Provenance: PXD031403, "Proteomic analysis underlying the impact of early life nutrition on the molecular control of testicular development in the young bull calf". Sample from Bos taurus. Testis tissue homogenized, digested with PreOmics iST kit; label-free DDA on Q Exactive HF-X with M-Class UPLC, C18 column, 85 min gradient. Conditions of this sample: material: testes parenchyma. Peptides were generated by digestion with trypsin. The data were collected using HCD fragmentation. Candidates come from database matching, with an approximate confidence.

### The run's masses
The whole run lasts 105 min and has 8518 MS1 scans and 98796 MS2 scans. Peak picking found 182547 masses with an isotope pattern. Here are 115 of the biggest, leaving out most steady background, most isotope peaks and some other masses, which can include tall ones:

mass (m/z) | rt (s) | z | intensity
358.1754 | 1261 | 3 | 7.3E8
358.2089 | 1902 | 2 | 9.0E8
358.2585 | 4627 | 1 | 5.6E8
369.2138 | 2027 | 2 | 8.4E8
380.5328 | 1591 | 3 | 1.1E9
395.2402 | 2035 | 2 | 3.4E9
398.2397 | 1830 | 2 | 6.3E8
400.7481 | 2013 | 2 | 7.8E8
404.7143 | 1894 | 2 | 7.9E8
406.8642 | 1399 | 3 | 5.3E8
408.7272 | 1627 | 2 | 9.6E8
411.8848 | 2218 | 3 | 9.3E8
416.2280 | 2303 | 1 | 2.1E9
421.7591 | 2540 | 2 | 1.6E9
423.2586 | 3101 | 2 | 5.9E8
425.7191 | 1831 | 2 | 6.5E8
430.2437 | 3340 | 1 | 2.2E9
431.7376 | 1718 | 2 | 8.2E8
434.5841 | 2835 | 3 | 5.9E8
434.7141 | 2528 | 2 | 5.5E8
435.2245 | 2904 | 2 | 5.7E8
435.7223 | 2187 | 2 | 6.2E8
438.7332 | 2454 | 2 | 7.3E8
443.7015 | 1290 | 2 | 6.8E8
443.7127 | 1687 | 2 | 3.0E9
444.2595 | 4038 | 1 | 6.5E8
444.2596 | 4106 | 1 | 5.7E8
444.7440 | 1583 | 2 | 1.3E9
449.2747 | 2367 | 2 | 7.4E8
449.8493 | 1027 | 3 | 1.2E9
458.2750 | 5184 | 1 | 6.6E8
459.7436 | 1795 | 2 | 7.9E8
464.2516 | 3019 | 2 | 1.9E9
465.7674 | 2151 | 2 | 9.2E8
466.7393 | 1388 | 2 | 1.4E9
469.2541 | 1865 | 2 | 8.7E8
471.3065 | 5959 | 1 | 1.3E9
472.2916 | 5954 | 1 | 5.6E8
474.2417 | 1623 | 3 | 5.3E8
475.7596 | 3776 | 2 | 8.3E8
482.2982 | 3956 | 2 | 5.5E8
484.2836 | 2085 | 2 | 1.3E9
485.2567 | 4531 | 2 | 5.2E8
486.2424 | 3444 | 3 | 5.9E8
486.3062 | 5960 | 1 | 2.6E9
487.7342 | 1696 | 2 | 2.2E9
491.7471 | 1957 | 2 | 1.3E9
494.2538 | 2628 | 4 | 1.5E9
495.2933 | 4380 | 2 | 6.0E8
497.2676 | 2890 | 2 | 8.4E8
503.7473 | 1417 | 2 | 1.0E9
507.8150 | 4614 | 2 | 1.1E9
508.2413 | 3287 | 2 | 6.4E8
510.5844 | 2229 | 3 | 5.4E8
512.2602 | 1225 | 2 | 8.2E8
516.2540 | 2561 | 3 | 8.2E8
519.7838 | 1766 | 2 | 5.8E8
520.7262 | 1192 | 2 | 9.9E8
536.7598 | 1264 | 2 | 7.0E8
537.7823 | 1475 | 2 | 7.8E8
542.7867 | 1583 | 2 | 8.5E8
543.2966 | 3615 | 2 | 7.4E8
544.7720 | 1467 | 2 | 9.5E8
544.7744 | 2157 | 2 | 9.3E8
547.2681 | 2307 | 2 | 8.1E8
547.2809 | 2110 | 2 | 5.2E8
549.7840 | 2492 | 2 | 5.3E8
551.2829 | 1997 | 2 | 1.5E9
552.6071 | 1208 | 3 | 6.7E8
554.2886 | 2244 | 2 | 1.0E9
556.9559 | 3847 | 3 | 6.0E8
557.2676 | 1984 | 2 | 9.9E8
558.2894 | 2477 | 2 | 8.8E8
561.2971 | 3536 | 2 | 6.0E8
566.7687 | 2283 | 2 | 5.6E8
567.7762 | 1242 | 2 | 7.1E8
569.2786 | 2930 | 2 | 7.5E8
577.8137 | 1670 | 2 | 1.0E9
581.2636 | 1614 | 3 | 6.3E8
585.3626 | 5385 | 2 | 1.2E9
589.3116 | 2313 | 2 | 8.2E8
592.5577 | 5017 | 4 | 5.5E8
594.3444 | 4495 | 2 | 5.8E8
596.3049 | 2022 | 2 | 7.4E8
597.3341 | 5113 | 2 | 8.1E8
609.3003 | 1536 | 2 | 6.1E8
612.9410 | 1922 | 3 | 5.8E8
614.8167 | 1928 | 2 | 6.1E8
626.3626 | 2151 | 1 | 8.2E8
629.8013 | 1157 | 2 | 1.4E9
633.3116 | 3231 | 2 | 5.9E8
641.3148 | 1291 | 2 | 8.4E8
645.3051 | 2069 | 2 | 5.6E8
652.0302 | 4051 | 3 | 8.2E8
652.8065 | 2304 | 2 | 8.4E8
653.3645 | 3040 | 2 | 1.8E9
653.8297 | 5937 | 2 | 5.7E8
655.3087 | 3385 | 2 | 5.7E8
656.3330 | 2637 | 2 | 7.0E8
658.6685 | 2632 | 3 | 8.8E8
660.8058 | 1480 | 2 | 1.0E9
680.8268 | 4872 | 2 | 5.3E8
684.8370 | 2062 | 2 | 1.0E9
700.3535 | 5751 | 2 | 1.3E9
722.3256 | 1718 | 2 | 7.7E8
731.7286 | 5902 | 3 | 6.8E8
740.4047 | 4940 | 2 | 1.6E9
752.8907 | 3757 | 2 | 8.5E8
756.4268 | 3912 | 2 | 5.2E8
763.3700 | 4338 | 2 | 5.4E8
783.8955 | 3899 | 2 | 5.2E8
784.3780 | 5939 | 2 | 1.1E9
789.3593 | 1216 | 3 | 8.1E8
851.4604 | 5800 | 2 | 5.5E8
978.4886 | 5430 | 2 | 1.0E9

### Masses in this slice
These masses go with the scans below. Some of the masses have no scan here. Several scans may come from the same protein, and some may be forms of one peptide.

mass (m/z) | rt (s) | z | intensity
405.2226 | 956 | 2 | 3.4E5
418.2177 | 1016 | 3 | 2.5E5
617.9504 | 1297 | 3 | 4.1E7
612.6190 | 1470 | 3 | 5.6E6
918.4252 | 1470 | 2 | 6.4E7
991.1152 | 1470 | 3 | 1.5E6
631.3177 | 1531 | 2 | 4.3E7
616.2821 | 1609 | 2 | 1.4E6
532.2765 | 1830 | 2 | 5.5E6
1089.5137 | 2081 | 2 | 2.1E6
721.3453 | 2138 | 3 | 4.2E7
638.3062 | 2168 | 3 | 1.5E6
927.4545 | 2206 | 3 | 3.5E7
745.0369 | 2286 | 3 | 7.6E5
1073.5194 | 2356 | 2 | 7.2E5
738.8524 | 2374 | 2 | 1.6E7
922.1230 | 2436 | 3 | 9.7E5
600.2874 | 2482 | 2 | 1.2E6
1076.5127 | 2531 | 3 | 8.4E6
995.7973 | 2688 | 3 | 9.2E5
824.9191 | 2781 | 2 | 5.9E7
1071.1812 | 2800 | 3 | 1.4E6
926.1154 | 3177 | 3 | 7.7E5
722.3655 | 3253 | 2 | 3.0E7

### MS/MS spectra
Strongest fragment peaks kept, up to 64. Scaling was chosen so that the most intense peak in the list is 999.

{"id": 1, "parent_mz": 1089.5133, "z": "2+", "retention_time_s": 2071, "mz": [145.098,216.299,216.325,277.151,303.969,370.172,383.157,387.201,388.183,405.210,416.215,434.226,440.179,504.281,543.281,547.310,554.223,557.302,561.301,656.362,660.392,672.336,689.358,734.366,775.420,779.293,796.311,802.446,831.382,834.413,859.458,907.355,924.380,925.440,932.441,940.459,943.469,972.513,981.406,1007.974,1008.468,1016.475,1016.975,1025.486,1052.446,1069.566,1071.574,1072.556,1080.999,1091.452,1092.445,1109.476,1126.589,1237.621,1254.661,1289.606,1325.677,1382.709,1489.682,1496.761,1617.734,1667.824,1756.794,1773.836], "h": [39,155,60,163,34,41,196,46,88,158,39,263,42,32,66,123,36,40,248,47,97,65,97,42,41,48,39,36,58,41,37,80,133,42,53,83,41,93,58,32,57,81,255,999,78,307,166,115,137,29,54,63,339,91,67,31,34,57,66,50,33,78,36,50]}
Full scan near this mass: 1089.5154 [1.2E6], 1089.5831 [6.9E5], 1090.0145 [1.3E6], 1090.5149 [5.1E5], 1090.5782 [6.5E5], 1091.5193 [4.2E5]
Peptide: unassigned

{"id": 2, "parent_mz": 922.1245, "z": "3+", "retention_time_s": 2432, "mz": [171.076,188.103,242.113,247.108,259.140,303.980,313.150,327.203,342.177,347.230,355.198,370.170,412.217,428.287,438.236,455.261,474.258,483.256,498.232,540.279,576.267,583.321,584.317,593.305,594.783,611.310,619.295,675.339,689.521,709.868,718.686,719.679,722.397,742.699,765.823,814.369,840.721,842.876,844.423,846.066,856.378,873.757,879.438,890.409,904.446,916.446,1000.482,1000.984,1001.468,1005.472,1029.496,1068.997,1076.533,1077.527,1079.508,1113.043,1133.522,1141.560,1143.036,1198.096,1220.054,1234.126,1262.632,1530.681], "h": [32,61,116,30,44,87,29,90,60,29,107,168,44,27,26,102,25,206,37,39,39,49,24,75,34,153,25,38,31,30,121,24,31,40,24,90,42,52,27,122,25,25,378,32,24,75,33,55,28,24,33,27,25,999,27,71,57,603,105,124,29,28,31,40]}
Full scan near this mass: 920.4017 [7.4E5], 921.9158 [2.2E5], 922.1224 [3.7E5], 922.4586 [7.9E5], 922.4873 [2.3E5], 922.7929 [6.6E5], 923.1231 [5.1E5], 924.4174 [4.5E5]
Peptide: GAP[Oxidation]GAIGAPGPAGANGDRGEAGPAGPAGPAGPR
Confidence: 40%
Protein: Collagen alpha-2(I) chain (COL1A2, P02465), if the peptide is right
Identified fragments: 722.397 = y8, 474.258 = y11^2, 916.446 = y21^2, 1000.482 = y23^2, 1077.527 = y25^2, 1113.043 = y26^2, 1141.560 = y27^2, 1198.096 = y28^2, 879.438 = y31^3, 242.113 = b3, 370.170 = b5, 483.256 = b6, 540.279 = b7, 611.310 = b8, 1068.997 = y25-NH3^2, 593.305 = b8-H2O, 844.423 = b11-H2O, 342.177 = a5, 455.261 = a6, 583.321 = a8, 171.076 = int. P[Oxidation]G, 313.150 = int. AP[Oxidation]GA, 355.198 = int. P[Oxidation]GAI, 412.217 = int. P[Oxidation]GAIG, 1000.984 = y23^2 13C

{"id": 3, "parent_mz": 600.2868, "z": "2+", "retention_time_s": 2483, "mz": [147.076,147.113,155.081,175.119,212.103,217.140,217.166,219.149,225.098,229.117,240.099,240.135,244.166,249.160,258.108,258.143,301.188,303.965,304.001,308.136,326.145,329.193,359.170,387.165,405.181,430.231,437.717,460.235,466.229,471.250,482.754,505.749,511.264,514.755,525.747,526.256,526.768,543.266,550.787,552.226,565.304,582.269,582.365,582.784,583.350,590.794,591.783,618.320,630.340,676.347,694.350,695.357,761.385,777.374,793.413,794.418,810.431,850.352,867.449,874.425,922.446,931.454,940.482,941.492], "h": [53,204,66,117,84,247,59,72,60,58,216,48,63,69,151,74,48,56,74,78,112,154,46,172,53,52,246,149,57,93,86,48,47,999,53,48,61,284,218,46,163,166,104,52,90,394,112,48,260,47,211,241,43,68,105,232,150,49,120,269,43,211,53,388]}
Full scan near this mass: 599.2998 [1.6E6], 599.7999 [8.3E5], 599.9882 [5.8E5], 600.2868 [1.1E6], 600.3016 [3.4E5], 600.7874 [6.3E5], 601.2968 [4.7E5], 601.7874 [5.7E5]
Peptide: GGGPGPM[Oxidation]GLMGPR
Confidence: 99%
Protein: Collagen alpha-2(I) chain (COL1A2, P02465)
Identified fragments: 175.119 = y1, 329.193 = y3, 460.235 = y4, 630.340 = y6, 777.374 = y7, 874.425 = y8, 437.717 = y8^2, 931.454 = y9, 466.229 = y9^2, 514.755 = y10^2, 543.266 = y11^2, 326.145 = b5, 810.431 = y8-CH4SO, 867.449 = y9-CH4SO, 482.754 = y10-CH4SO^2, 511.264 = y11-CH4SO^2, 308.136 = b5-H2O, 552.226 = b7-H2O, 212.103 = int. GGP

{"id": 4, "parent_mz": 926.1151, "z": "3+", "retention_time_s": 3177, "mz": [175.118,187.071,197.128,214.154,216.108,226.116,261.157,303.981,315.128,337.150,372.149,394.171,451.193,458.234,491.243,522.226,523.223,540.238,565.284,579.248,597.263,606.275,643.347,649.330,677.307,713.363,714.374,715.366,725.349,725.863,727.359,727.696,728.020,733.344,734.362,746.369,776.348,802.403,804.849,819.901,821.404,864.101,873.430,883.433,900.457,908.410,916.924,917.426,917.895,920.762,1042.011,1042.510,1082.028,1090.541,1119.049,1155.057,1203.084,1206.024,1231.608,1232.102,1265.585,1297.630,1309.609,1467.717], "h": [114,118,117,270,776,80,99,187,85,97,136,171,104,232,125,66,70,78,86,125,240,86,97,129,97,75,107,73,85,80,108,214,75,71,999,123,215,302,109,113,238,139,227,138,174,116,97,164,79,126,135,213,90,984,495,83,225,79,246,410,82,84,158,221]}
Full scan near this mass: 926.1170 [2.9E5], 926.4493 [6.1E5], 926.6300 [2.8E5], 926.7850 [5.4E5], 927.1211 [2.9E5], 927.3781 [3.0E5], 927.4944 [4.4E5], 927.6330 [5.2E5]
Peptide: GEQGPAGPP[Oxidation]GFQGLP[Oxidation]GPAGTAGEAGKPGER
Confidence: 35%
Protein: Collagen alpha-2(I) chain (COL1A2, P02465), if the peptide is right
Identified fragments: 175.118 = y1, 458.234 = y4, 643.347 = y6, 900.457 = y9, 565.284 = y12^2, 1297.630 = y14, 649.330 = y14^2, 1467.717 = y16, 734.362 = y16^2, 883.433 = y19^2, 1042.011 = y22^2, 1090.541 = y23^2, 1119.049 = y24^2, 1203.084 = y26^2, 1231.608 = y27^2, 821.404 = y27^3, 187.071 = b2, 315.128 = b3, 372.149 = b4, 540.238 = b6, 597.263 = b7, 1309.609 = b14, 725.349 = y16-H2O^2, 1082.028 = y23-NH3^2, 451.193 = b5-H2O, 522.226 = b6-H2O, 523.223 = b6-NH3, 579.248 = b7-H2O, 226.116 = int. GPA, 1042.510 = y22^2 13C, 1232.102 = y27^2 13C

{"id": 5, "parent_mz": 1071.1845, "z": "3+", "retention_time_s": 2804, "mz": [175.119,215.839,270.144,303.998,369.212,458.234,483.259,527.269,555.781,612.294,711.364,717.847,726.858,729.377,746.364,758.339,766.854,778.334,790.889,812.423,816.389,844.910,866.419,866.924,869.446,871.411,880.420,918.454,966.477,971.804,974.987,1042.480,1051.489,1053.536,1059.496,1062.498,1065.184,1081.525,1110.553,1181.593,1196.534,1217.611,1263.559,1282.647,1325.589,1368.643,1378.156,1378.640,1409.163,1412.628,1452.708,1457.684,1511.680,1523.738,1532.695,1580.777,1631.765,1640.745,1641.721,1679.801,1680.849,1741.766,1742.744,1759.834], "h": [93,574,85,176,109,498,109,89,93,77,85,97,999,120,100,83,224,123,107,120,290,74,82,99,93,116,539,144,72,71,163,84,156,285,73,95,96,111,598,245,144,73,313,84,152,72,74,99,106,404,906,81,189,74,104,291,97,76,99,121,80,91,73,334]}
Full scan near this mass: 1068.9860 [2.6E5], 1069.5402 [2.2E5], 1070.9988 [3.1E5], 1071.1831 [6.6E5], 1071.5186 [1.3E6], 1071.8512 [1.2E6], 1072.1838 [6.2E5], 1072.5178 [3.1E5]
Peptide: GPSGPP[Oxidation]GPDGNKGEP[Oxidation]GVVGAP[Oxidation]GTAGPSGPSGLPGER
Confidence: 35%
Protein: Collagen alpha-2(I) chain (COL1A2, P02465), if the peptide is right
Identified fragments: 175.119 = y1, 458.234 = y4, 812.423 = y8, 869.446 = y9, 1053.536 = y11, 527.269 = y11^2, 1110.553 = y12, 555.781 = y12^2, 1181.593 = y13, 1282.647 = y14, 1452.708 = y16, 726.858 = y16^2, 1523.738 = y17, 1580.777 = y18, 790.889 = y18^2, 918.454 = y21^2, 974.987 = y22^2, 1217.611 = y27^2, 778.334 = b9, 1263.559 = b14, 1532.695 = b17, 766.854 = b17^2, 1631.765 = b18, 816.389 = b18^2, 844.910 = b19^2, 1759.834 = b20, 880.420 = b20^2, 1051.489 = b24^2, 717.847 = y16-H2O^2, 966.477 = y22-NH3^2, 1059.496 = b12-H2O, 758.339 = b17-NH3^2, 871.411 = b20-H2O^2, 1042.480 = b24-H2O^2, 1368.643 = b32-H2O^2, 1065.184 = precursor-H2O^3, 270.144 = int. P[Oxidation]GV, 369.212 = int. P[Oxidation]GVV

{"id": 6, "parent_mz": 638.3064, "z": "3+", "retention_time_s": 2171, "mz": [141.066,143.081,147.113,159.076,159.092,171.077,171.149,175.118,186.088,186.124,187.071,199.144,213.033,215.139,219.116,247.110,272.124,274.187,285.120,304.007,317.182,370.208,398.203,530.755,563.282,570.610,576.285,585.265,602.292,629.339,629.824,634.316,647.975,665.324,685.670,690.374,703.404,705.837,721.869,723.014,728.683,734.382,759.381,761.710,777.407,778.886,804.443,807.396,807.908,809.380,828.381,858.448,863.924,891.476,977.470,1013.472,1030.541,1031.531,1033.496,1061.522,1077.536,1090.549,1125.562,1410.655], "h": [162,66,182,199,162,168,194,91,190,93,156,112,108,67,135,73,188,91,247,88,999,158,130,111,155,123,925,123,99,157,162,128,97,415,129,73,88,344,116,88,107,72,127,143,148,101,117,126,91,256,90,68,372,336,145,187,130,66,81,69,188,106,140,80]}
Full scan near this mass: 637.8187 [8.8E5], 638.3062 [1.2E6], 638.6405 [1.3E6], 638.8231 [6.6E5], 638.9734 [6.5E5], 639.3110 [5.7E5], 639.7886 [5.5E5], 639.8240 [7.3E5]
Peptide: GEP[Oxidation]GNIGFP[Oxidation]GPKGPSGDP[Oxidation]GK
Confidence: 35%
Protein: Collagen alpha-2(I) chain (COL1A2, P02465), if the peptide is right
Identified fragments: 147.113 = y1, 317.182 = y3, 159.092 = y3^2, 1125.562 = y12, 563.282 = y12^2, 665.324 = y14^2, 721.869 = y15^2, 778.886 = y16^2, 807.396 = y17^2, 863.924 = y18^2, 576.285 = y18^3, 187.071 = b2, 186.124 = y2-H2O, 159.076 = a2, 272.124 = a3, 285.120 = int. P[Oxidation]GN, 370.208 = int. KGPS, 398.203 = int. P[Oxidation]GNI, 602.292 = int. P[Oxidation]GNIGF

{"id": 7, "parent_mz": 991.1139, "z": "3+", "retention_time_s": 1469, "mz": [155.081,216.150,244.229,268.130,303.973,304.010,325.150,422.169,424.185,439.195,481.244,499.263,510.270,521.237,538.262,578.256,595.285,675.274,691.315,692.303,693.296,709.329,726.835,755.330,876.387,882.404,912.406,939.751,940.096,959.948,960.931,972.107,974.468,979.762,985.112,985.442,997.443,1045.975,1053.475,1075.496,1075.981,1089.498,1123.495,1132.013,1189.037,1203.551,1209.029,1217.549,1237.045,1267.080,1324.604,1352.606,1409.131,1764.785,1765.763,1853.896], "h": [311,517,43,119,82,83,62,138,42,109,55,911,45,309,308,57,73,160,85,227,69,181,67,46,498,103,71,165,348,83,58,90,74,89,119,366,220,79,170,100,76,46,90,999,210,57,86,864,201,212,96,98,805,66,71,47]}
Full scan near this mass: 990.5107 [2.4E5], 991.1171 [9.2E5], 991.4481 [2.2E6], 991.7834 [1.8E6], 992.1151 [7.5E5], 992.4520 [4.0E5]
Peptide: GPP[Oxidation]GNVGNP[Oxidation]GVNGAP[Oxidation]GEAGRDGNPGNDGPP[Oxidation]GR
Confidence: 70%
Protein: Collagen alpha-2(I) chain (COL1A2, P02465), if the peptide is right
Identified fragments: 499.263 = y5, 882.404 = y9, 1053.475 = y11, 1324.604 = y13, 691.315 = y14^2, 726.835 = y15^2, 876.387 = y18^2, 997.443 = y21^2, 1075.496 = y23^2, 1132.013 = y24^2, 1189.037 = y25^2, 1217.549 = y26^2, 1267.080 = y27^2, 1352.606 = y29^2, 1409.131 = y30^2, 972.107 = y31^3, 155.081 = b2, 268.130 = b3, 325.150 = b4, 439.195 = b5, 538.262 = b6, 595.285 = b7, 709.329 = b8, 959.948 = b21^2, 1237.045 = b27^2, 1123.495 = y24-NH3^2, 1209.029 = y26-NH3^2, 422.169 = b5-NH3, 521.237 = b6-NH3, 578.256 = b7-NH3, 692.303 = b8-NH3, 1203.551 = b14-NH3, 510.270 = a6, 985.112 = precursor-H2O^3, 985.442 = precursor-NH3^3, 481.244 = int. PP[Oxidation]GNV

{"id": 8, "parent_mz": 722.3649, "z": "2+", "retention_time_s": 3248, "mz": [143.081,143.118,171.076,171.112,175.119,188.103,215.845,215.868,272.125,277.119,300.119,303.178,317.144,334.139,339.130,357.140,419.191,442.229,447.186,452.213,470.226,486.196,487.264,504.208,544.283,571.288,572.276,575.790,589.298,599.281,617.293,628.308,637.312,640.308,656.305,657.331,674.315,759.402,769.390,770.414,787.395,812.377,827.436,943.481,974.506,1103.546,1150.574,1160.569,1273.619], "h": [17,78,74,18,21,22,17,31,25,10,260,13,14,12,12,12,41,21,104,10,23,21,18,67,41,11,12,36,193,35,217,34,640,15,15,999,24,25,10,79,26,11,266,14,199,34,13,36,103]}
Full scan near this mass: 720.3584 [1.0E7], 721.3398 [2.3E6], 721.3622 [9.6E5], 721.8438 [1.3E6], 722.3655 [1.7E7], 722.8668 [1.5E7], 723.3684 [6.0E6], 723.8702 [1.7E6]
Peptide: GIP[Oxidation]GEFGLP[Oxidation]GP[Oxidation]AGAR
Confidence: 75%
Protein: Collagen alpha-2(I) chain (COL1A2, P02465), if the peptide is right
Identified fragments: 175.119 = y1, 303.178 = y3, 487.264 = y5, 544.283 = y6, 657.331 = y7, 770.414 = y8, 827.436 = y9, 974.506 = y10, 1103.546 = y11, 1160.569 = y12, 1273.619 = y13, 637.312 = y13^2, 171.112 = b2, 470.226 = b5, 617.293 = b6, 674.315 = b7, 787.395 = b8, 640.308 = y7-NH3, 572.276 = y12-NH3^2, 628.308 = y13-H2O^2, 452.213 = b5-H2O, 599.281 = b6-H2O, 656.305 = b7-H2O, 769.390 = b8-H2O, 143.118 = a2, 442.229 = a5, 589.298 = a6, 759.402 = a8, 143.081 = int. P[Oxidation]G-CO, 171.076 = int. P[Oxidation]G, 277.119 = int. EF, 300.119 = int. P[Oxidation]GE, 334.139 = int. GEF, 447.186 = int. P[Oxidation]GEF, 504.208 = int. P[Oxidation]GEFG

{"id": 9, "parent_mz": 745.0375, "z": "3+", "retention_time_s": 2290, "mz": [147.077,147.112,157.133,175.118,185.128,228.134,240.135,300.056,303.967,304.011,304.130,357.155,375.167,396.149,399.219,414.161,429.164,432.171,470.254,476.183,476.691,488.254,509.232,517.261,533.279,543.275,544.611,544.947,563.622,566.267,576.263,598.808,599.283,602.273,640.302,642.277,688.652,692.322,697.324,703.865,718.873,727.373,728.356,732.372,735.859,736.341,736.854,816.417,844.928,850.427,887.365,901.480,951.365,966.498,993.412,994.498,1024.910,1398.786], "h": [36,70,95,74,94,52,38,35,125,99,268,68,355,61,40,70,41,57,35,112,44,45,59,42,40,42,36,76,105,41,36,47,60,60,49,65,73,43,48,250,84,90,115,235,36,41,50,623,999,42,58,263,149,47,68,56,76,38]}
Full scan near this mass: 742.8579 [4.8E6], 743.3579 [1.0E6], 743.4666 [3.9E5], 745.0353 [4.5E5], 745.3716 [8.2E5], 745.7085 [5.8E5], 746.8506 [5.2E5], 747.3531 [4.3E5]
Peptide: GSTGEIGPAGPP[Oxidation]GPP[Oxidation]GLRGNP[Oxidation]GSR
Confidence: 30%
Protein: Collagen alpha-2(I) chain (COL1A2, P02465), if the peptide is right
Identified fragments: 175.118 = y1, 598.808 = y12^2, 703.865 = y14^2, 732.372 = y15^2, 816.417 = y17^2, 844.928 = y18^2, 901.480 = y19^2, 994.498 = y21^2, 432.171 = b5, 602.273 = b7, 414.161 = b5-H2O

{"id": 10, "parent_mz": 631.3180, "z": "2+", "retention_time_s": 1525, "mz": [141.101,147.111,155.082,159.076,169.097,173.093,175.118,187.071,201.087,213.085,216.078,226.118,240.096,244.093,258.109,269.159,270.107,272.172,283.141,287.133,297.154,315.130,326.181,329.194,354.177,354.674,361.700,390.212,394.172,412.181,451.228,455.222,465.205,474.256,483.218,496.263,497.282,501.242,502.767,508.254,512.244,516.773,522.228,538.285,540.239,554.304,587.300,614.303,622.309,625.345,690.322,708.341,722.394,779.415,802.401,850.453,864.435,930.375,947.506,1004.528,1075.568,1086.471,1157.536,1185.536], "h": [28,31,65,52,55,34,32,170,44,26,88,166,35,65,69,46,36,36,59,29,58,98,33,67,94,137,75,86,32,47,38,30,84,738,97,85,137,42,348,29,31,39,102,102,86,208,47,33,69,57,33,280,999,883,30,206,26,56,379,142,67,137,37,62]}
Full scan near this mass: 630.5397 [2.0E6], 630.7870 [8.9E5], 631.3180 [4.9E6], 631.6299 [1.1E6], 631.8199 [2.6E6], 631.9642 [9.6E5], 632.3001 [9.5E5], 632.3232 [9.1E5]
Peptide: GEAGPAGPAGPAGPR
Confidence: 99%
Protein: Collagen alpha-2(I) chain (COL1A2, P02465)
Identified fragments: 175.118 = y1, 272.172 = y2, 329.194 = y3, 497.282 = y5, 554.304 = y6, 625.345 = y7, 722.394 = y8, 361.700 = y8^2, 779.415 = y9, 390.212 = y9^2, 850.453 = y10, 947.506 = y11, 474.256 = y11^2, 1004.528 = y12, 502.767 = y12^2, 1075.568 = y13, 538.285 = y13^2, 187.071 = b2, 258.109 = b3, 315.130 = b4, 412.181 = b5, 483.218 = b6, 540.239 = b7, 240.096 = b3-H2O, 394.172 = b5-H2O, 465.205 = b6-H2O, 522.228 = b7-H2O, 690.322 = b9-H2O, 159.076 = a2, 287.133 = a4, 455.222 = a6, 512.244 = a7, 622.309 = precursor-H2O^2, 141.101 = int. PA-CO, 155.082 = int. GP, 169.097 = int. PA, 173.093 = int. EA-CO, 201.087 = int. EA, 226.118 = int. AGP, 283.141 = int. GPAG, 297.154 = int. AGPA, 451.228 = int. PAGPAG

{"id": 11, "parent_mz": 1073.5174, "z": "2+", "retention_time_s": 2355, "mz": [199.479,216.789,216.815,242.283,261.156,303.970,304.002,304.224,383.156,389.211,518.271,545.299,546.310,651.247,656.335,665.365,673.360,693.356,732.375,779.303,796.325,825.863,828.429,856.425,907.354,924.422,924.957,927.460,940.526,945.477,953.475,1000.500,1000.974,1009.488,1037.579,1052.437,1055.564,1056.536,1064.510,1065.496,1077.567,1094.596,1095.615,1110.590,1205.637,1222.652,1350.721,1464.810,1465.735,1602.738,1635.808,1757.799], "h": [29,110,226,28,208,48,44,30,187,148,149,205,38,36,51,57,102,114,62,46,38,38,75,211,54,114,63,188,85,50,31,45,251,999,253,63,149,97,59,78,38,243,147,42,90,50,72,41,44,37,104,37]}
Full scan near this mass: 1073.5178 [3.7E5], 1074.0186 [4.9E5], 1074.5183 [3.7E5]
Peptide: GAP[Oxidation]GPDGNNGAQGPPGLQGVQGGK
Confidence: 35%
Protein: Collagen alpha-2(I) chain (COL1A2, P02465), if the peptide is right
Identified fragments: 261.156 = y3, 389.211 = y4, 545.299 = y6, 673.360 = y7, 940.526 = y10, 1037.579 = y11, 1094.596 = y12, 1222.652 = y13, 1350.721 = y15, 1635.808 = y18, 1009.488 = y22^2, 796.325 = b9, 1052.437 = b12, 1757.799 = b20, 656.335 = y7-NH3, 1077.567 = y12-NH3, 1205.637 = y13-NH3, 1000.500 = y22-H2O^2, 1000.974 = y22-NH3^2, 779.303 = b9-NH3, 907.354 = b11-NH3, 1064.510 = precursor-H2O^2, 383.156 = int. P[Oxidation]GPD

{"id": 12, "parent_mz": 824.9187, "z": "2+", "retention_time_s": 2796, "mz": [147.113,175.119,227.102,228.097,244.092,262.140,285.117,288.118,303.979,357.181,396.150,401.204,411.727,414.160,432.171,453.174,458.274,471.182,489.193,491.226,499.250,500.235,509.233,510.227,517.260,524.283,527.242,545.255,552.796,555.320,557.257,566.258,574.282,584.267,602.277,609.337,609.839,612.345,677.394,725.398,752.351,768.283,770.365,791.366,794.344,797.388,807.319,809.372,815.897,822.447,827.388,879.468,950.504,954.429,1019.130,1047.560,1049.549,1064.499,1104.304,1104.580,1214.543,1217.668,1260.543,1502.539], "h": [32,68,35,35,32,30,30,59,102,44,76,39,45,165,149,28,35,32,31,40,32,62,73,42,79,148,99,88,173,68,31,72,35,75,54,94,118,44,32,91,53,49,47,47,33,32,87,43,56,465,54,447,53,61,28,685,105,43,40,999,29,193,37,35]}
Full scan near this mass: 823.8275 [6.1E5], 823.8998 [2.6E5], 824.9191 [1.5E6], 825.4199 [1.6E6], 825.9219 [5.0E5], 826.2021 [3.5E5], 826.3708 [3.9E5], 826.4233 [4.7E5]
Peptide: GSTGEIGPAGPP[Oxidation]GPP[Oxidation]GLR
Confidence: 75%
Protein: Collagen alpha-2(I) chain (COL1A2, P02465), if the peptide is right
Identified fragments: 175.119 = y1, 458.274 = y4, 555.320 = y5, 612.345 = y6, 725.398 = y7, 822.447 = y8, 879.468 = y9, 950.504 = y10, 1047.560 = y11, 524.283 = y11^2, 1104.580 = y12, 552.796 = y12^2, 1217.668 = y13, 609.337 = y13^2, 432.171 = b5, 545.255 = b6, 602.277 = b7, 770.365 = b9, 827.388 = b10, 228.097 = b3-H2O, 285.117 = b4-H2O, 414.160 = b5-H2O, 527.242 = b6-H2O, 584.267 = b7-H2O, 752.351 = b9-H2O, 809.372 = b10-H2O, 517.260 = a6, 574.282 = a7, 288.118 = int. TGE, 401.204 = int. TGEI, 609.839 = y13^2 13C

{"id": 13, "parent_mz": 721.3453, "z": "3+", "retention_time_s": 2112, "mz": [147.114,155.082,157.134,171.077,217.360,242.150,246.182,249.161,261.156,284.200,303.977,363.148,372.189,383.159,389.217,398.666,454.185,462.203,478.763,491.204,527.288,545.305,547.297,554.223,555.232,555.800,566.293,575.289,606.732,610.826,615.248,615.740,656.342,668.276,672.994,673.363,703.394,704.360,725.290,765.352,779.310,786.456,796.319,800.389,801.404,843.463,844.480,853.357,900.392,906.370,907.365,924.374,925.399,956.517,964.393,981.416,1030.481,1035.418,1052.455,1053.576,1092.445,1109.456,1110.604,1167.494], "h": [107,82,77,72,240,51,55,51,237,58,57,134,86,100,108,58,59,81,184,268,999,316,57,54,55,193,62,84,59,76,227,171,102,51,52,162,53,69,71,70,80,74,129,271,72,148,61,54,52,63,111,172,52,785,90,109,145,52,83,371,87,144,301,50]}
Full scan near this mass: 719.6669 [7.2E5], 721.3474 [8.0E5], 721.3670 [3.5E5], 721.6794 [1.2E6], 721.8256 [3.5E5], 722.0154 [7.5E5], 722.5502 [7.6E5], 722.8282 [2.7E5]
Peptide: GAP[Oxidation]GPDGNNGAQGPP[Oxidation]GLQGVQGGK
Confidence: 60%
Protein: Collagen alpha-2(I) chain (COL1A2, P02465), if the peptide is right
Identified fragments: 147.114 = y1, 261.156 = y3, 389.217 = y4, 545.305 = y6, 673.363 = y7, 786.456 = y8, 843.463 = y9, 956.517 = y10, 478.763 = y10^2, 1053.576 = y11, 527.288 = y11^2, 1110.604 = y12, 555.800 = y12^2, 796.319 = b9, 853.357 = b10, 924.374 = b11, 1052.455 = b12, 1109.456 = b13, 372.189 = y4-NH3, 656.342 = y7-NH3, 779.310 = b9-NH3, 906.370 = b11-H2O, 907.365 = b11-NH3, 1035.418 = b12-NH3, 1092.445 = b13-NH3, 155.082 = int. GP, 171.077 = int. P[Oxidation]G, 242.150 = int. LQ, 383.159 = int. P[Oxidation]GPD, 554.223 = int. P[Oxidation]GPDGN, 566.293 = int. PP[Oxidation]GLQG

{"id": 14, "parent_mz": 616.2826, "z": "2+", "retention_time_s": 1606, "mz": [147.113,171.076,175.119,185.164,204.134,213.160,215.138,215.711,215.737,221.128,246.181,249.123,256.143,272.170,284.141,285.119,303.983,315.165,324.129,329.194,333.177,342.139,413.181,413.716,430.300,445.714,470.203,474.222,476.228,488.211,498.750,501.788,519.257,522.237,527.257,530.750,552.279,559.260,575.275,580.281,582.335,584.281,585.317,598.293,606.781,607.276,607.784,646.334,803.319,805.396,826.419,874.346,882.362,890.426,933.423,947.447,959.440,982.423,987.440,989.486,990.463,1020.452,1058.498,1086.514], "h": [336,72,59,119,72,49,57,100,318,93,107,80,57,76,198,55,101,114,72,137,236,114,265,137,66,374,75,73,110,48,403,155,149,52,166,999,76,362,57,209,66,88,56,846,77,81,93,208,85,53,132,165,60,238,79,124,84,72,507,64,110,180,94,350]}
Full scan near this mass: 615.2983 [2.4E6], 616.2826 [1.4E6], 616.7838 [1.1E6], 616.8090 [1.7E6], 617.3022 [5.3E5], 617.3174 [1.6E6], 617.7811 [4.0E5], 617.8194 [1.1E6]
Against scan 3, this peptide measures about 31.99 Da heavier. Shared peaks include that scan's y1 and y3. Moved by the same mass, divided by the ion's charge: that scan's y10^2 to 530.750, y11^2 to 559.260.
Peptide: GGGP[Oxidation]GPM[Oxidation]GLM[Oxidation]GPR
Confidence: 60%
Next best: GGGP[Oxidation]GP[Oxidation]MGLM[Oxidation]GPR (15%)
The doubt is over which residue is modified.
Protein: Collagen alpha-2(I) chain (COL1A2, P02465), if the peptide is right
Identified fragments for the leading candidate: 175.119 = y1, 272.170 = y2, 329.194 = y3, 476.228 = y4, 646.334 = y6, 890.426 = y8, 445.714 = y8^2, 947.447 = y9, 474.222 = y9^2, 530.750 = y10^2, 559.260 = y11^2, 285.119 = b4, 342.139 = b5, 582.335 = y6-CH4SO, 826.419 = y8-CH4SO, 413.716 = y8-CH4SO^2, 498.750 = y10-CH4SO^2, 522.237 = y10-NH3^2, 527.257 = y11-CH4SO^2, 324.129 = b5-H2O, 584.281 = precursor-CH4SO^2, 607.276 = precursor-H2O^2

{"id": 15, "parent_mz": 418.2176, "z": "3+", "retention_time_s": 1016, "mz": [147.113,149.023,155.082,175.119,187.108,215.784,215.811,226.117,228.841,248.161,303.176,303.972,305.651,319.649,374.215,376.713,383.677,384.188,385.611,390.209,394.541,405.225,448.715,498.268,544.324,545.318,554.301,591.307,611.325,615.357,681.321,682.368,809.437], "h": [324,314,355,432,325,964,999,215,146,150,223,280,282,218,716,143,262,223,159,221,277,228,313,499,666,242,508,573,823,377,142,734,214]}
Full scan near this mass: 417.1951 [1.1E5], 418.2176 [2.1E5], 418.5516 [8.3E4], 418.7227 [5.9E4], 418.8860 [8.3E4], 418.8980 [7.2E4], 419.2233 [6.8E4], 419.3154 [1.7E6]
Peptide: AGEK[Carboxymethyl]GHAGLAGAR
Confidence: 75%
Protein: Collagen alpha-2(I) chain (COL1A2, P02465), if the peptide is right
Identified fragments: 175.119 = y1, 303.176 = y3, 374.215 = y4, 544.324 = y6, 615.357 = y7, 376.713 = y8^2, 809.437 = y9, 405.225 = y9^2, 498.268 = y10^2, 591.307 = y12^2, 394.541 = y12^3, 319.649 = b6^2, 383.677 = b8^2

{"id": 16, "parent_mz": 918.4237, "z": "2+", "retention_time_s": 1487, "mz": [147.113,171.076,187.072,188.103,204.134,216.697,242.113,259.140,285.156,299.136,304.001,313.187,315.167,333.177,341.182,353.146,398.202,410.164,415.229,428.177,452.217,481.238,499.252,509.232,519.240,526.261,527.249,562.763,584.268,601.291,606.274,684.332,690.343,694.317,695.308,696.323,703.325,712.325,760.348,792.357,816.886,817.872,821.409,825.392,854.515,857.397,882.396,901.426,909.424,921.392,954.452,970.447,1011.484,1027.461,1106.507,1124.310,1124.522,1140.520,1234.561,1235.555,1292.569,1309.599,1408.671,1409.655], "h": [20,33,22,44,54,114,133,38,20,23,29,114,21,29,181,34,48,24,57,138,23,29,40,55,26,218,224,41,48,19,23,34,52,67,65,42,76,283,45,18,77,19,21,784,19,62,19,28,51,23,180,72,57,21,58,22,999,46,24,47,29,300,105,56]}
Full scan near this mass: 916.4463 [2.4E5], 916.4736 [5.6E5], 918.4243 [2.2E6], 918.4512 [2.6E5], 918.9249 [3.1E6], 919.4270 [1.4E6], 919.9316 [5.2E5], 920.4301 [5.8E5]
Peptide: GEP[Oxidation]GAVGQP[Oxidation]GPPGPSGEEGK
Confidence: 70%
Protein: Collagen alpha-2(I) chain (COL1A2, P02465), if the peptide is right
Identified fragments: 147.113 = y1, 204.134 = y2, 333.177 = y3, 519.240 = y5, 606.274 = y6, 703.325 = y7, 760.348 = y8, 857.397 = y9, 954.452 = y10, 1124.522 = y12, 562.763 = y12^2, 1309.599 = y14, 1408.671 = y15, 825.392 = y18^2, 187.072 = b2, 428.177 = b5, 527.249 = b6, 584.268 = b7, 712.325 = b8, 882.396 = b10, 315.167 = y3-H2O, 1106.507 = y12-H2O, 1234.561 = y13-H2O, 1235.555 = y13-NH3, 1292.569 = y14-NH3, 696.323 = y15-NH3^2, 816.886 = y18-NH3^2, 410.164 = b5-H2O, 509.232 = b6-H2O, 694.317 = b8-H2O, 499.252 = a6, 684.332 = a8, 909.424 = precursor-H2O^2, 171.076 = int. P[Oxidation]G, 242.113 = int. QP[Oxidation], 285.156 = int. VGQ, 299.136 = int. GQP[Oxidation], 341.182 = int. P[Oxidation]GAV, 398.202 = int. VGQP[Oxidation], 526.261 = int. P[Oxidation]GAVGQ

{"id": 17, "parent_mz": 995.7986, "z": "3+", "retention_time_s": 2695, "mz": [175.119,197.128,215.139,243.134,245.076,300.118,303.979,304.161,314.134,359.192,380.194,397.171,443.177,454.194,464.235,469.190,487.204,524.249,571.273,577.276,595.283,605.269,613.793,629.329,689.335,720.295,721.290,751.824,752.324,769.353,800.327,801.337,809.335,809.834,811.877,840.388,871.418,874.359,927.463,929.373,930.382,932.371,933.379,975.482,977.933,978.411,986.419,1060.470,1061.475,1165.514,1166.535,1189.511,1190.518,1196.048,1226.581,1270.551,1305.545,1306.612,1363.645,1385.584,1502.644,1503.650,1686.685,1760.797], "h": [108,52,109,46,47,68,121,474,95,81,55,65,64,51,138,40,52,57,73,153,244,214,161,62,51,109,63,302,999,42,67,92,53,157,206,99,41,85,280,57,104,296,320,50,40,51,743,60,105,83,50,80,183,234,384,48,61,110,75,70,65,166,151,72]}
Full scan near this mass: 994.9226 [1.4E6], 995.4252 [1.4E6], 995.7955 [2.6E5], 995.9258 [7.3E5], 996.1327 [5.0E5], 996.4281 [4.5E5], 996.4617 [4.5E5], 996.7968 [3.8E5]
Peptide: GPPGASGAPGPQGFQGPP[Oxidation]GEP[Oxidation]GEP[Oxidation]GQTGPAGAR
Confidence: 35%
Protein: Collagen alpha-2(I) chain (COL1A2, P02465), if the peptide is right
Identified fragments: 175.119 = y1, 629.329 = y7, 927.463 = y10, 464.235 = y10^2, 1226.581 = y13, 613.793 = y13^2, 811.877 = y17^2, 840.388 = y18^2, 977.933 = y20^2, 1196.048 = y25^2, 380.194 = b5, 524.249 = b7, 595.283 = b8, 1306.612 = b15, 1363.645 = b16, 605.269 = y13-NH3^2, 1061.475 = y22-H2O^2, 577.276 = b8-H2O, 300.118 = int. P[Oxidation]GE, 397.171 = int. PP[Oxidation]GE

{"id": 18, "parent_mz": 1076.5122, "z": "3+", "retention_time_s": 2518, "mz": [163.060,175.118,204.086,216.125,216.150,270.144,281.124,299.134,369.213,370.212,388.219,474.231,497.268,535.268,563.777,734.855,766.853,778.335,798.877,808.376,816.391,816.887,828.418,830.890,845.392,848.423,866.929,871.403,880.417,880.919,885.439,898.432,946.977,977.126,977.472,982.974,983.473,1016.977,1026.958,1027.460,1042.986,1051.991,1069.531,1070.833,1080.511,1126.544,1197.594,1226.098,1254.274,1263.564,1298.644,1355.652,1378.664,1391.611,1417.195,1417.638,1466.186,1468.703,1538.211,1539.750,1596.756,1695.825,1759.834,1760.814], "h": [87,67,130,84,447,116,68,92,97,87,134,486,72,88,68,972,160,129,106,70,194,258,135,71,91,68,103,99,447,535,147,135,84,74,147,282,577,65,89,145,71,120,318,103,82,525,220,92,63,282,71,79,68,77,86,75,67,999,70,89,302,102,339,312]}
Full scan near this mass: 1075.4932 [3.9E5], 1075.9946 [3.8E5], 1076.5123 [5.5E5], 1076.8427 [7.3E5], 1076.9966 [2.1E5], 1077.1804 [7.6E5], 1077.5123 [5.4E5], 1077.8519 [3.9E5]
Peptide: GPSGPP[Oxidation]GPDGNKGEP[Oxidation]GVVGAP[Oxidation]GTAGPSGPSGLP[Oxidation]GER
Confidence: 35%
Protein: Collagen alpha-2(I) chain (COL1A2, P02465), if the peptide is right
Identified fragments: 175.118 = y1, 474.231 = y4, 828.418 = y8, 885.439 = y9, 1069.531 = y11, 535.268 = y11^2, 1126.544 = y12, 563.777 = y12^2, 1197.594 = y13, 1298.644 = y14, 1355.652 = y15, 1468.703 = y16, 734.855 = y16^2, 1539.750 = y17, 1596.756 = y18, 798.877 = y18^2, 1695.825 = y19, 848.423 = y19^2, 982.974 = y22^2, 299.134 = b4, 778.335 = b9, 1263.564 = b14, 766.853 = b17^2, 816.391 = b18^2, 1759.834 = b20, 880.417 = b20^2, 281.124 = b4-H2O, 871.403 = b20-H2O^2, 1042.986 = b24-NH3^2, 1070.833 = precursor-NH3^3, 270.144 = int. P[Oxidation]GV, 369.213 = int. P[Oxidation]GVV, 497.268 = int. P[Oxidation]GVVGA, 816.887 = b18^2 13C, 880.919 = b20^2 13C, 983.473 = y22^2 13C

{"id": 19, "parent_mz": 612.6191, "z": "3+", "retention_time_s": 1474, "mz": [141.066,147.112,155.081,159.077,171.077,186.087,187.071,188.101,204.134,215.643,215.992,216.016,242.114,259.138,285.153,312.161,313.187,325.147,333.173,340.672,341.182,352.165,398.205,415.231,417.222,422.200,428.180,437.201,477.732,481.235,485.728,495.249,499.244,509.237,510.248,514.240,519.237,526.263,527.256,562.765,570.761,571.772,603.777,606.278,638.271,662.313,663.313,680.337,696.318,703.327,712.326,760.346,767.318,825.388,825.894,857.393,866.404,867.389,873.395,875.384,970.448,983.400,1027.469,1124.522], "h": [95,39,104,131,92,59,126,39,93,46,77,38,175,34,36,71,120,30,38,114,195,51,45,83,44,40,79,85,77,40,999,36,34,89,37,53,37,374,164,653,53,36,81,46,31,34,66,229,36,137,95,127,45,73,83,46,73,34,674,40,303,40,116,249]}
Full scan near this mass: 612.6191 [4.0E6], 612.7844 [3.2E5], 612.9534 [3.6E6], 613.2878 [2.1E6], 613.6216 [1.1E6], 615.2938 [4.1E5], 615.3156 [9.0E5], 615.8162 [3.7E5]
Peptide: GEP[Oxidation]GAVGQPGPP[Oxidation]GPSGEEGK
Confidence: 70%
Protein: Collagen alpha-2(I) chain (COL1A2, P02465), if the peptide is right
Identified fragments: 147.112 = y1, 204.134 = y2, 333.173 = y3, 519.237 = y5, 606.278 = y6, 703.327 = y7, 352.165 = y7^2, 760.346 = y8, 873.395 = y9, 437.201 = y9^2, 970.448 = y10, 485.728 = y10^2, 1027.469 = y11, 514.240 = y11^2, 1124.522 = y12, 562.765 = y12^2, 825.388 = y18^2, 187.071 = b2, 428.180 = b5, 712.326 = b8, 866.404 = b10, 509.237 = b6-H2O, 159.077 = a2, 155.081 = int. PG, 171.077 = int. P[Oxidation]G, 186.087 = int. GQ, 242.114 = int. P[Oxidation]GA, 341.182 = int. P[Oxidation]GAV, 398.205 = int. P[Oxidation]GAVG, 526.263 = int. P[Oxidation]GAVGQ, 825.894 = y18^2 13C

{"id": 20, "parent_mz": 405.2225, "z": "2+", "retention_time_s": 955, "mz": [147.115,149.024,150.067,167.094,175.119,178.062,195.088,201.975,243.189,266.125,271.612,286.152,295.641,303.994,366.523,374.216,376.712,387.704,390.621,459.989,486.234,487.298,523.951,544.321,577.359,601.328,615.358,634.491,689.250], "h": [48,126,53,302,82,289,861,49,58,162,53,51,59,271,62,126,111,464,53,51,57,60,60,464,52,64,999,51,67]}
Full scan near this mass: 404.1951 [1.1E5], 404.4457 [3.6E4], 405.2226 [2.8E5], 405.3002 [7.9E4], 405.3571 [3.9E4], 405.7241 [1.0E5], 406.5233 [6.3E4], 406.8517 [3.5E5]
Peptide: GHAGLAGAR
Confidence: 99%
Protein: Collagen alpha-2(I) chain (COL1A2, P02465)
Identified fragments: 175.119 = y1, 374.216 = y4, 487.298 = y5, 544.321 = y6, 615.358 = y7, 376.712 = y8^2, 195.088 = b2, 266.125 = b3, 286.152 = y3-NH3, 167.094 = a2

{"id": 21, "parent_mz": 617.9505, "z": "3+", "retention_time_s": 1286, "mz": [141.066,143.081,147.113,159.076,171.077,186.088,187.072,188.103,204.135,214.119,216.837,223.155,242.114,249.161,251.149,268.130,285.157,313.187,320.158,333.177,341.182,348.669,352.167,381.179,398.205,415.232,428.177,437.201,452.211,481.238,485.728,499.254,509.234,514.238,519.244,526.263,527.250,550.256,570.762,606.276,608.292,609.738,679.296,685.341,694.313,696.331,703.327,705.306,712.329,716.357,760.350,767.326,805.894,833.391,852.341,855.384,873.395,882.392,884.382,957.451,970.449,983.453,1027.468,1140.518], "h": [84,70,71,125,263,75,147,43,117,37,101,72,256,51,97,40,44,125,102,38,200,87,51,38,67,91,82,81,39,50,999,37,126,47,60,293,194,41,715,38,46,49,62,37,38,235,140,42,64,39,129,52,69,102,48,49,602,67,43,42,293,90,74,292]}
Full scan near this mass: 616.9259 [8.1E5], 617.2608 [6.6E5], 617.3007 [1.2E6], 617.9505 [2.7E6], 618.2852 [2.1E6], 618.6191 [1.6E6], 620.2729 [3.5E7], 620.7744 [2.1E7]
Peptide: GEP[Oxidation]GAVGQP[Oxidation]GPP[Oxidation]GPSGEEGK
Confidence: 70%
Protein: Collagen alpha-2(I) chain (COL1A2, P02465), if the peptide is right
Identified fragments: 147.113 = y1, 204.135 = y2, 333.177 = y3, 519.244 = y5, 606.276 = y6, 703.327 = y7, 352.167 = y7^2, 760.350 = y8, 873.395 = y9, 437.201 = y9^2, 970.449 = y10, 485.728 = y10^2, 1027.468 = y11, 514.238 = y11^2, 1140.518 = y12, 570.762 = y12^2, 833.391 = y18^2, 187.072 = b2, 428.177 = b5, 527.250 = b6, 712.329 = b8, 882.392 = b10, 855.384 = y9-H2O, 509.234 = b6-H2O, 694.313 = b8-H2O, 159.076 = a2, 499.254 = a6, 143.081 = int. P[Oxidation]G-CO, 171.077 = int. P[Oxidation]G, 186.088 = int. GQ, 214.119 = int. QP[Oxidation]-CO, 242.114 = int. QP[Oxidation], 268.130 = int. P[Oxidation]GP, 285.157 = int. VGQ, 341.182 = int. P[Oxidation]GAV, 381.179 = int. P[Oxidation]GPP[Oxidation], 398.205 = int. VGQP[Oxidation], 452.211 = int. PP[Oxidation]GPS, 526.263 = int. P[Oxidation]GAVGQ

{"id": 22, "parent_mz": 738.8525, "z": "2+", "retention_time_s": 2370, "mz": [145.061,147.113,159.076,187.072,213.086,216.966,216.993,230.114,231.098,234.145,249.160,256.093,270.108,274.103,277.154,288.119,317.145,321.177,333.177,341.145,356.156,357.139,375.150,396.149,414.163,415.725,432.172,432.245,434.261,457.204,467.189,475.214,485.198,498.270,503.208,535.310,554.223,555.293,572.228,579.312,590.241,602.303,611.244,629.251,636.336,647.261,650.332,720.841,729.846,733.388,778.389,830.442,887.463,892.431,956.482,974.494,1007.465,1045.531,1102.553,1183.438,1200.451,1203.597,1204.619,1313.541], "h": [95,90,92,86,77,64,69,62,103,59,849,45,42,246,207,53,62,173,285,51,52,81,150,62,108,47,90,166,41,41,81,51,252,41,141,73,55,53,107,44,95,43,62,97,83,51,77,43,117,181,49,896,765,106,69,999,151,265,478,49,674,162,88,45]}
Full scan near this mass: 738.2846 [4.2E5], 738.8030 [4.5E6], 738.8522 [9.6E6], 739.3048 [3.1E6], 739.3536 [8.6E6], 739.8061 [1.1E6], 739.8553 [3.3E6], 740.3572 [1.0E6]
Peptide: SGETGASGPPGFVGEK
Confidence: 99%
Protein: Collagen alpha-2(I) chain (COL1A2, P02465)
Identified fragments: 147.113 = y1, 333.177 = y3, 432.245 = y4, 579.312 = y5, 636.336 = y6, 733.388 = y7, 830.442 = y8, 415.725 = y8^2, 887.463 = y9, 974.494 = y10, 1045.531 = y11, 1102.553 = y12, 1203.597 = y13, 602.303 = y13^2, 145.061 = b2, 274.103 = b3, 375.150 = b4, 432.172 = b5, 503.208 = b6, 590.241 = b7, 647.261 = b8, 956.482 = y10-H2O, 256.093 = b3-H2O, 357.139 = b4-H2O, 414.163 = b5-H2O, 485.198 = b6-H2O, 572.228 = b7-H2O, 629.251 = b8-H2O, 475.214 = a6, 729.846 = precursor-H2O^2, 159.076 = int. TG, 187.072 = int. GE, 213.086 = int. ET-H2O, 230.114 = int. TGA, 231.098 = int. ET, 270.108 = int. GET-H2O, 288.119 = int. GET, 317.145 = int. TGAS, 498.270 = int. PPGFV, 555.293 = int. PPGFVG

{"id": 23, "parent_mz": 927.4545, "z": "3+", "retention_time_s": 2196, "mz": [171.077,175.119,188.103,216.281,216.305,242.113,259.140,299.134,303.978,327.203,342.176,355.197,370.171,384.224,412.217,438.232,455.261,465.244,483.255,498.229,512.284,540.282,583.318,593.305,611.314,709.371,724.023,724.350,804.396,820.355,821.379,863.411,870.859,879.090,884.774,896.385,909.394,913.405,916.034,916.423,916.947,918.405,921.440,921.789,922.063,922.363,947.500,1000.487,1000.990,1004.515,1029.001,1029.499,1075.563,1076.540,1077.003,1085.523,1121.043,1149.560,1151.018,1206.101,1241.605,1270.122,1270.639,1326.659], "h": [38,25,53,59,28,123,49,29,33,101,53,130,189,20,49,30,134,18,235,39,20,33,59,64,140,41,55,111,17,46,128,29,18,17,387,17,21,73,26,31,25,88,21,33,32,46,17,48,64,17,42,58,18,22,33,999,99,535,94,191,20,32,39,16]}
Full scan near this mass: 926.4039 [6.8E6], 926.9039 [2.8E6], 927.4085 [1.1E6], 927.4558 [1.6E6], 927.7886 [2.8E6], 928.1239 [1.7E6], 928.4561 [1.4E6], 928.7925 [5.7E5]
Peptide: GAP[Oxidation]GAIGAP[Oxidation]GPAGANGDRGEAGPAGPAGPAGPR
Confidence: 40%
Protein: Collagen alpha-2(I) chain (COL1A2, P02465), if the peptide is right
Identified fragments: 175.119 = y1, 947.500 = y11, 1004.515 = y12, 1075.563 = y13, 709.371 = y16^2, 1000.487 = y23^2, 1029.001 = y24^2, 1085.523 = y25^2, 1121.043 = y26^2, 1149.560 = y27^2, 1206.101 = y28^2, 1241.605 = y29^2, 1270.122 = y30^2, 1326.659 = y31^2, 242.113 = b3, 299.134 = b4, 370.171 = b5, 483.255 = b6, 540.282 = b7, 611.314 = b8, 724.350 = b9, 1077.003 = y25-NH3^2, 465.244 = b6-H2O, 593.305 = b8-H2O, 342.176 = a5, 455.261 = a6, 512.284 = a7, 583.318 = a8, 921.440 = precursor-H2O^3, 921.789 = precursor-NH3^3, 171.077 = int. P[Oxidation]G, 355.197 = int. P[Oxidation]GAI, 412.217 = int. P[Oxidation]GAIG, 1000.990 = y23^2 13C, 1029.499 = y24^2 13C

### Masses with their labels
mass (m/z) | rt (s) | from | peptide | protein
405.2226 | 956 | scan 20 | GHAGLAGAR | COL1A2
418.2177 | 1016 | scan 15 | AGEK[Carboxymethyl]GHAGLAGAR (uncertain) | COL1A2, if the peptide is right
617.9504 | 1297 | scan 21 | GEP[Oxidation]GAVGQP[Oxidation]GPP[Oxidation]GPSGEEGK (uncertain) | COL1A2, if the peptide is right
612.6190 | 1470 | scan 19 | GEP[Oxidation]GAVGQPGPP[Oxidation]GPSGEEGK (uncertain) | COL1A2, if the peptide is right
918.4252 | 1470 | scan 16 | GEP[Oxidation]GAVGQP[Oxidation]GPPGPSGEEGK (uncertain) | COL1A2, if the peptide is right
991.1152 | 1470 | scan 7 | GPP[Oxidation]GNVGNP[Oxidation]GVNGAP[Oxidation]GEAGRDGNPGNDGPP[Oxidation]GR (uncertain) | COL1A2, if the peptide is right
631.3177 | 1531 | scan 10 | GEAGPAGPAGPAGPR | COL1A2
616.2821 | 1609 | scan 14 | GGGP[Oxidation]GPM[Oxidation]GLM[Oxidation]GPR (uncertain) | COL1A2, if the peptide is right
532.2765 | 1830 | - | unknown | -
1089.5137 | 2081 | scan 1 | unknown | -
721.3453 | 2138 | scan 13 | GAP[Oxidation]GPDGNNGAQGPP[Oxidation]GLQGVQGGK (uncertain) | COL1A2, if the peptide is right
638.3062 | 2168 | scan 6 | GEP[Oxidation]GNIGFP[Oxidation]GPKGPSGDP[Oxidation]GK (only a guess) | COL1A2, if the peptide is right
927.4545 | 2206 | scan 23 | GAP[Oxidation]GAIGAP[Oxidation]GPAGANGDRGEAGPAGPAGPAGPR (only a guess) | COL1A2, if the peptide is right
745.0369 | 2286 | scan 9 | GSTGEIGPAGPP[Oxidation]GPP[Oxidation]GLRGNP[Oxidation]GSR (only a guess) | COL1A2, if the peptide is right
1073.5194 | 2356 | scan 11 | GAP[Oxidation]GPDGNNGAQGPPGLQGVQGGK (only a guess) | COL1A2, if the peptide is right
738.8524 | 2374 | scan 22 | SGETGASGPPGFVGEK | COL1A2
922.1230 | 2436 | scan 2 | GAP[Oxidation]GAIGAPGPAGANGDRGEAGPAGPAGPAGPR (only a guess) | COL1A2, if the peptide is right
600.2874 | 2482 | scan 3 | GGGPGPM[Oxidation]GLMGPR | COL1A2
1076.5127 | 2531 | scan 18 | GPSGPP[Oxidation]GPDGNKGEP[Oxidation]GVVGAP[Oxidation]GTAGPSGPSGLP[Oxidation]GER (only a guess) | COL1A2, if the peptide is right
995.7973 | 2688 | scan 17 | GPPGASGAPGPQGFQGPP[Oxidation]GEP[Oxidation]GEP[Oxidation]GQTGPAGAR (only a guess) | COL1A2, if the peptide is right
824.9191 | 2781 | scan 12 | GSTGEIGPAGPP[Oxidation]GPP[Oxidation]GLR (uncertain) | COL1A2, if the peptide is right
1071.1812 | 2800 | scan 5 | GPSGPP[Oxidation]GPDGNKGEP[Oxidation]GVVGAP[Oxidation]GTAGPSGPSGLPGER (only a guess) | COL1A2, if the peptide is right
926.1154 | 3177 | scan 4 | GEQGPAGPP[Oxidation]GFQGLP[Oxidation]GPAGTAGEAGKPGER (only a guess) | COL1A2, if the peptide is right
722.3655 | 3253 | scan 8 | GIP[Oxidation]GEFGLP[Oxidation]GP[Oxidation]AGAR (uncertain) | COL1A2, if the peptide is right

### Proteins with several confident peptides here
- Scans 3, 10, 20 and 22: 4 peptides of Collagen alpha-2(I) chain (COL1A2, P02465). These scans cover residues 85-97, 509-517, 692-706 and 829-844 of its 1364 residues. Scans 2, 4, 5, 6, 7, 8, 9, 11, 12, 13, 14, 15, 16, 17, 18, 19, 21 and 23 may belong here too.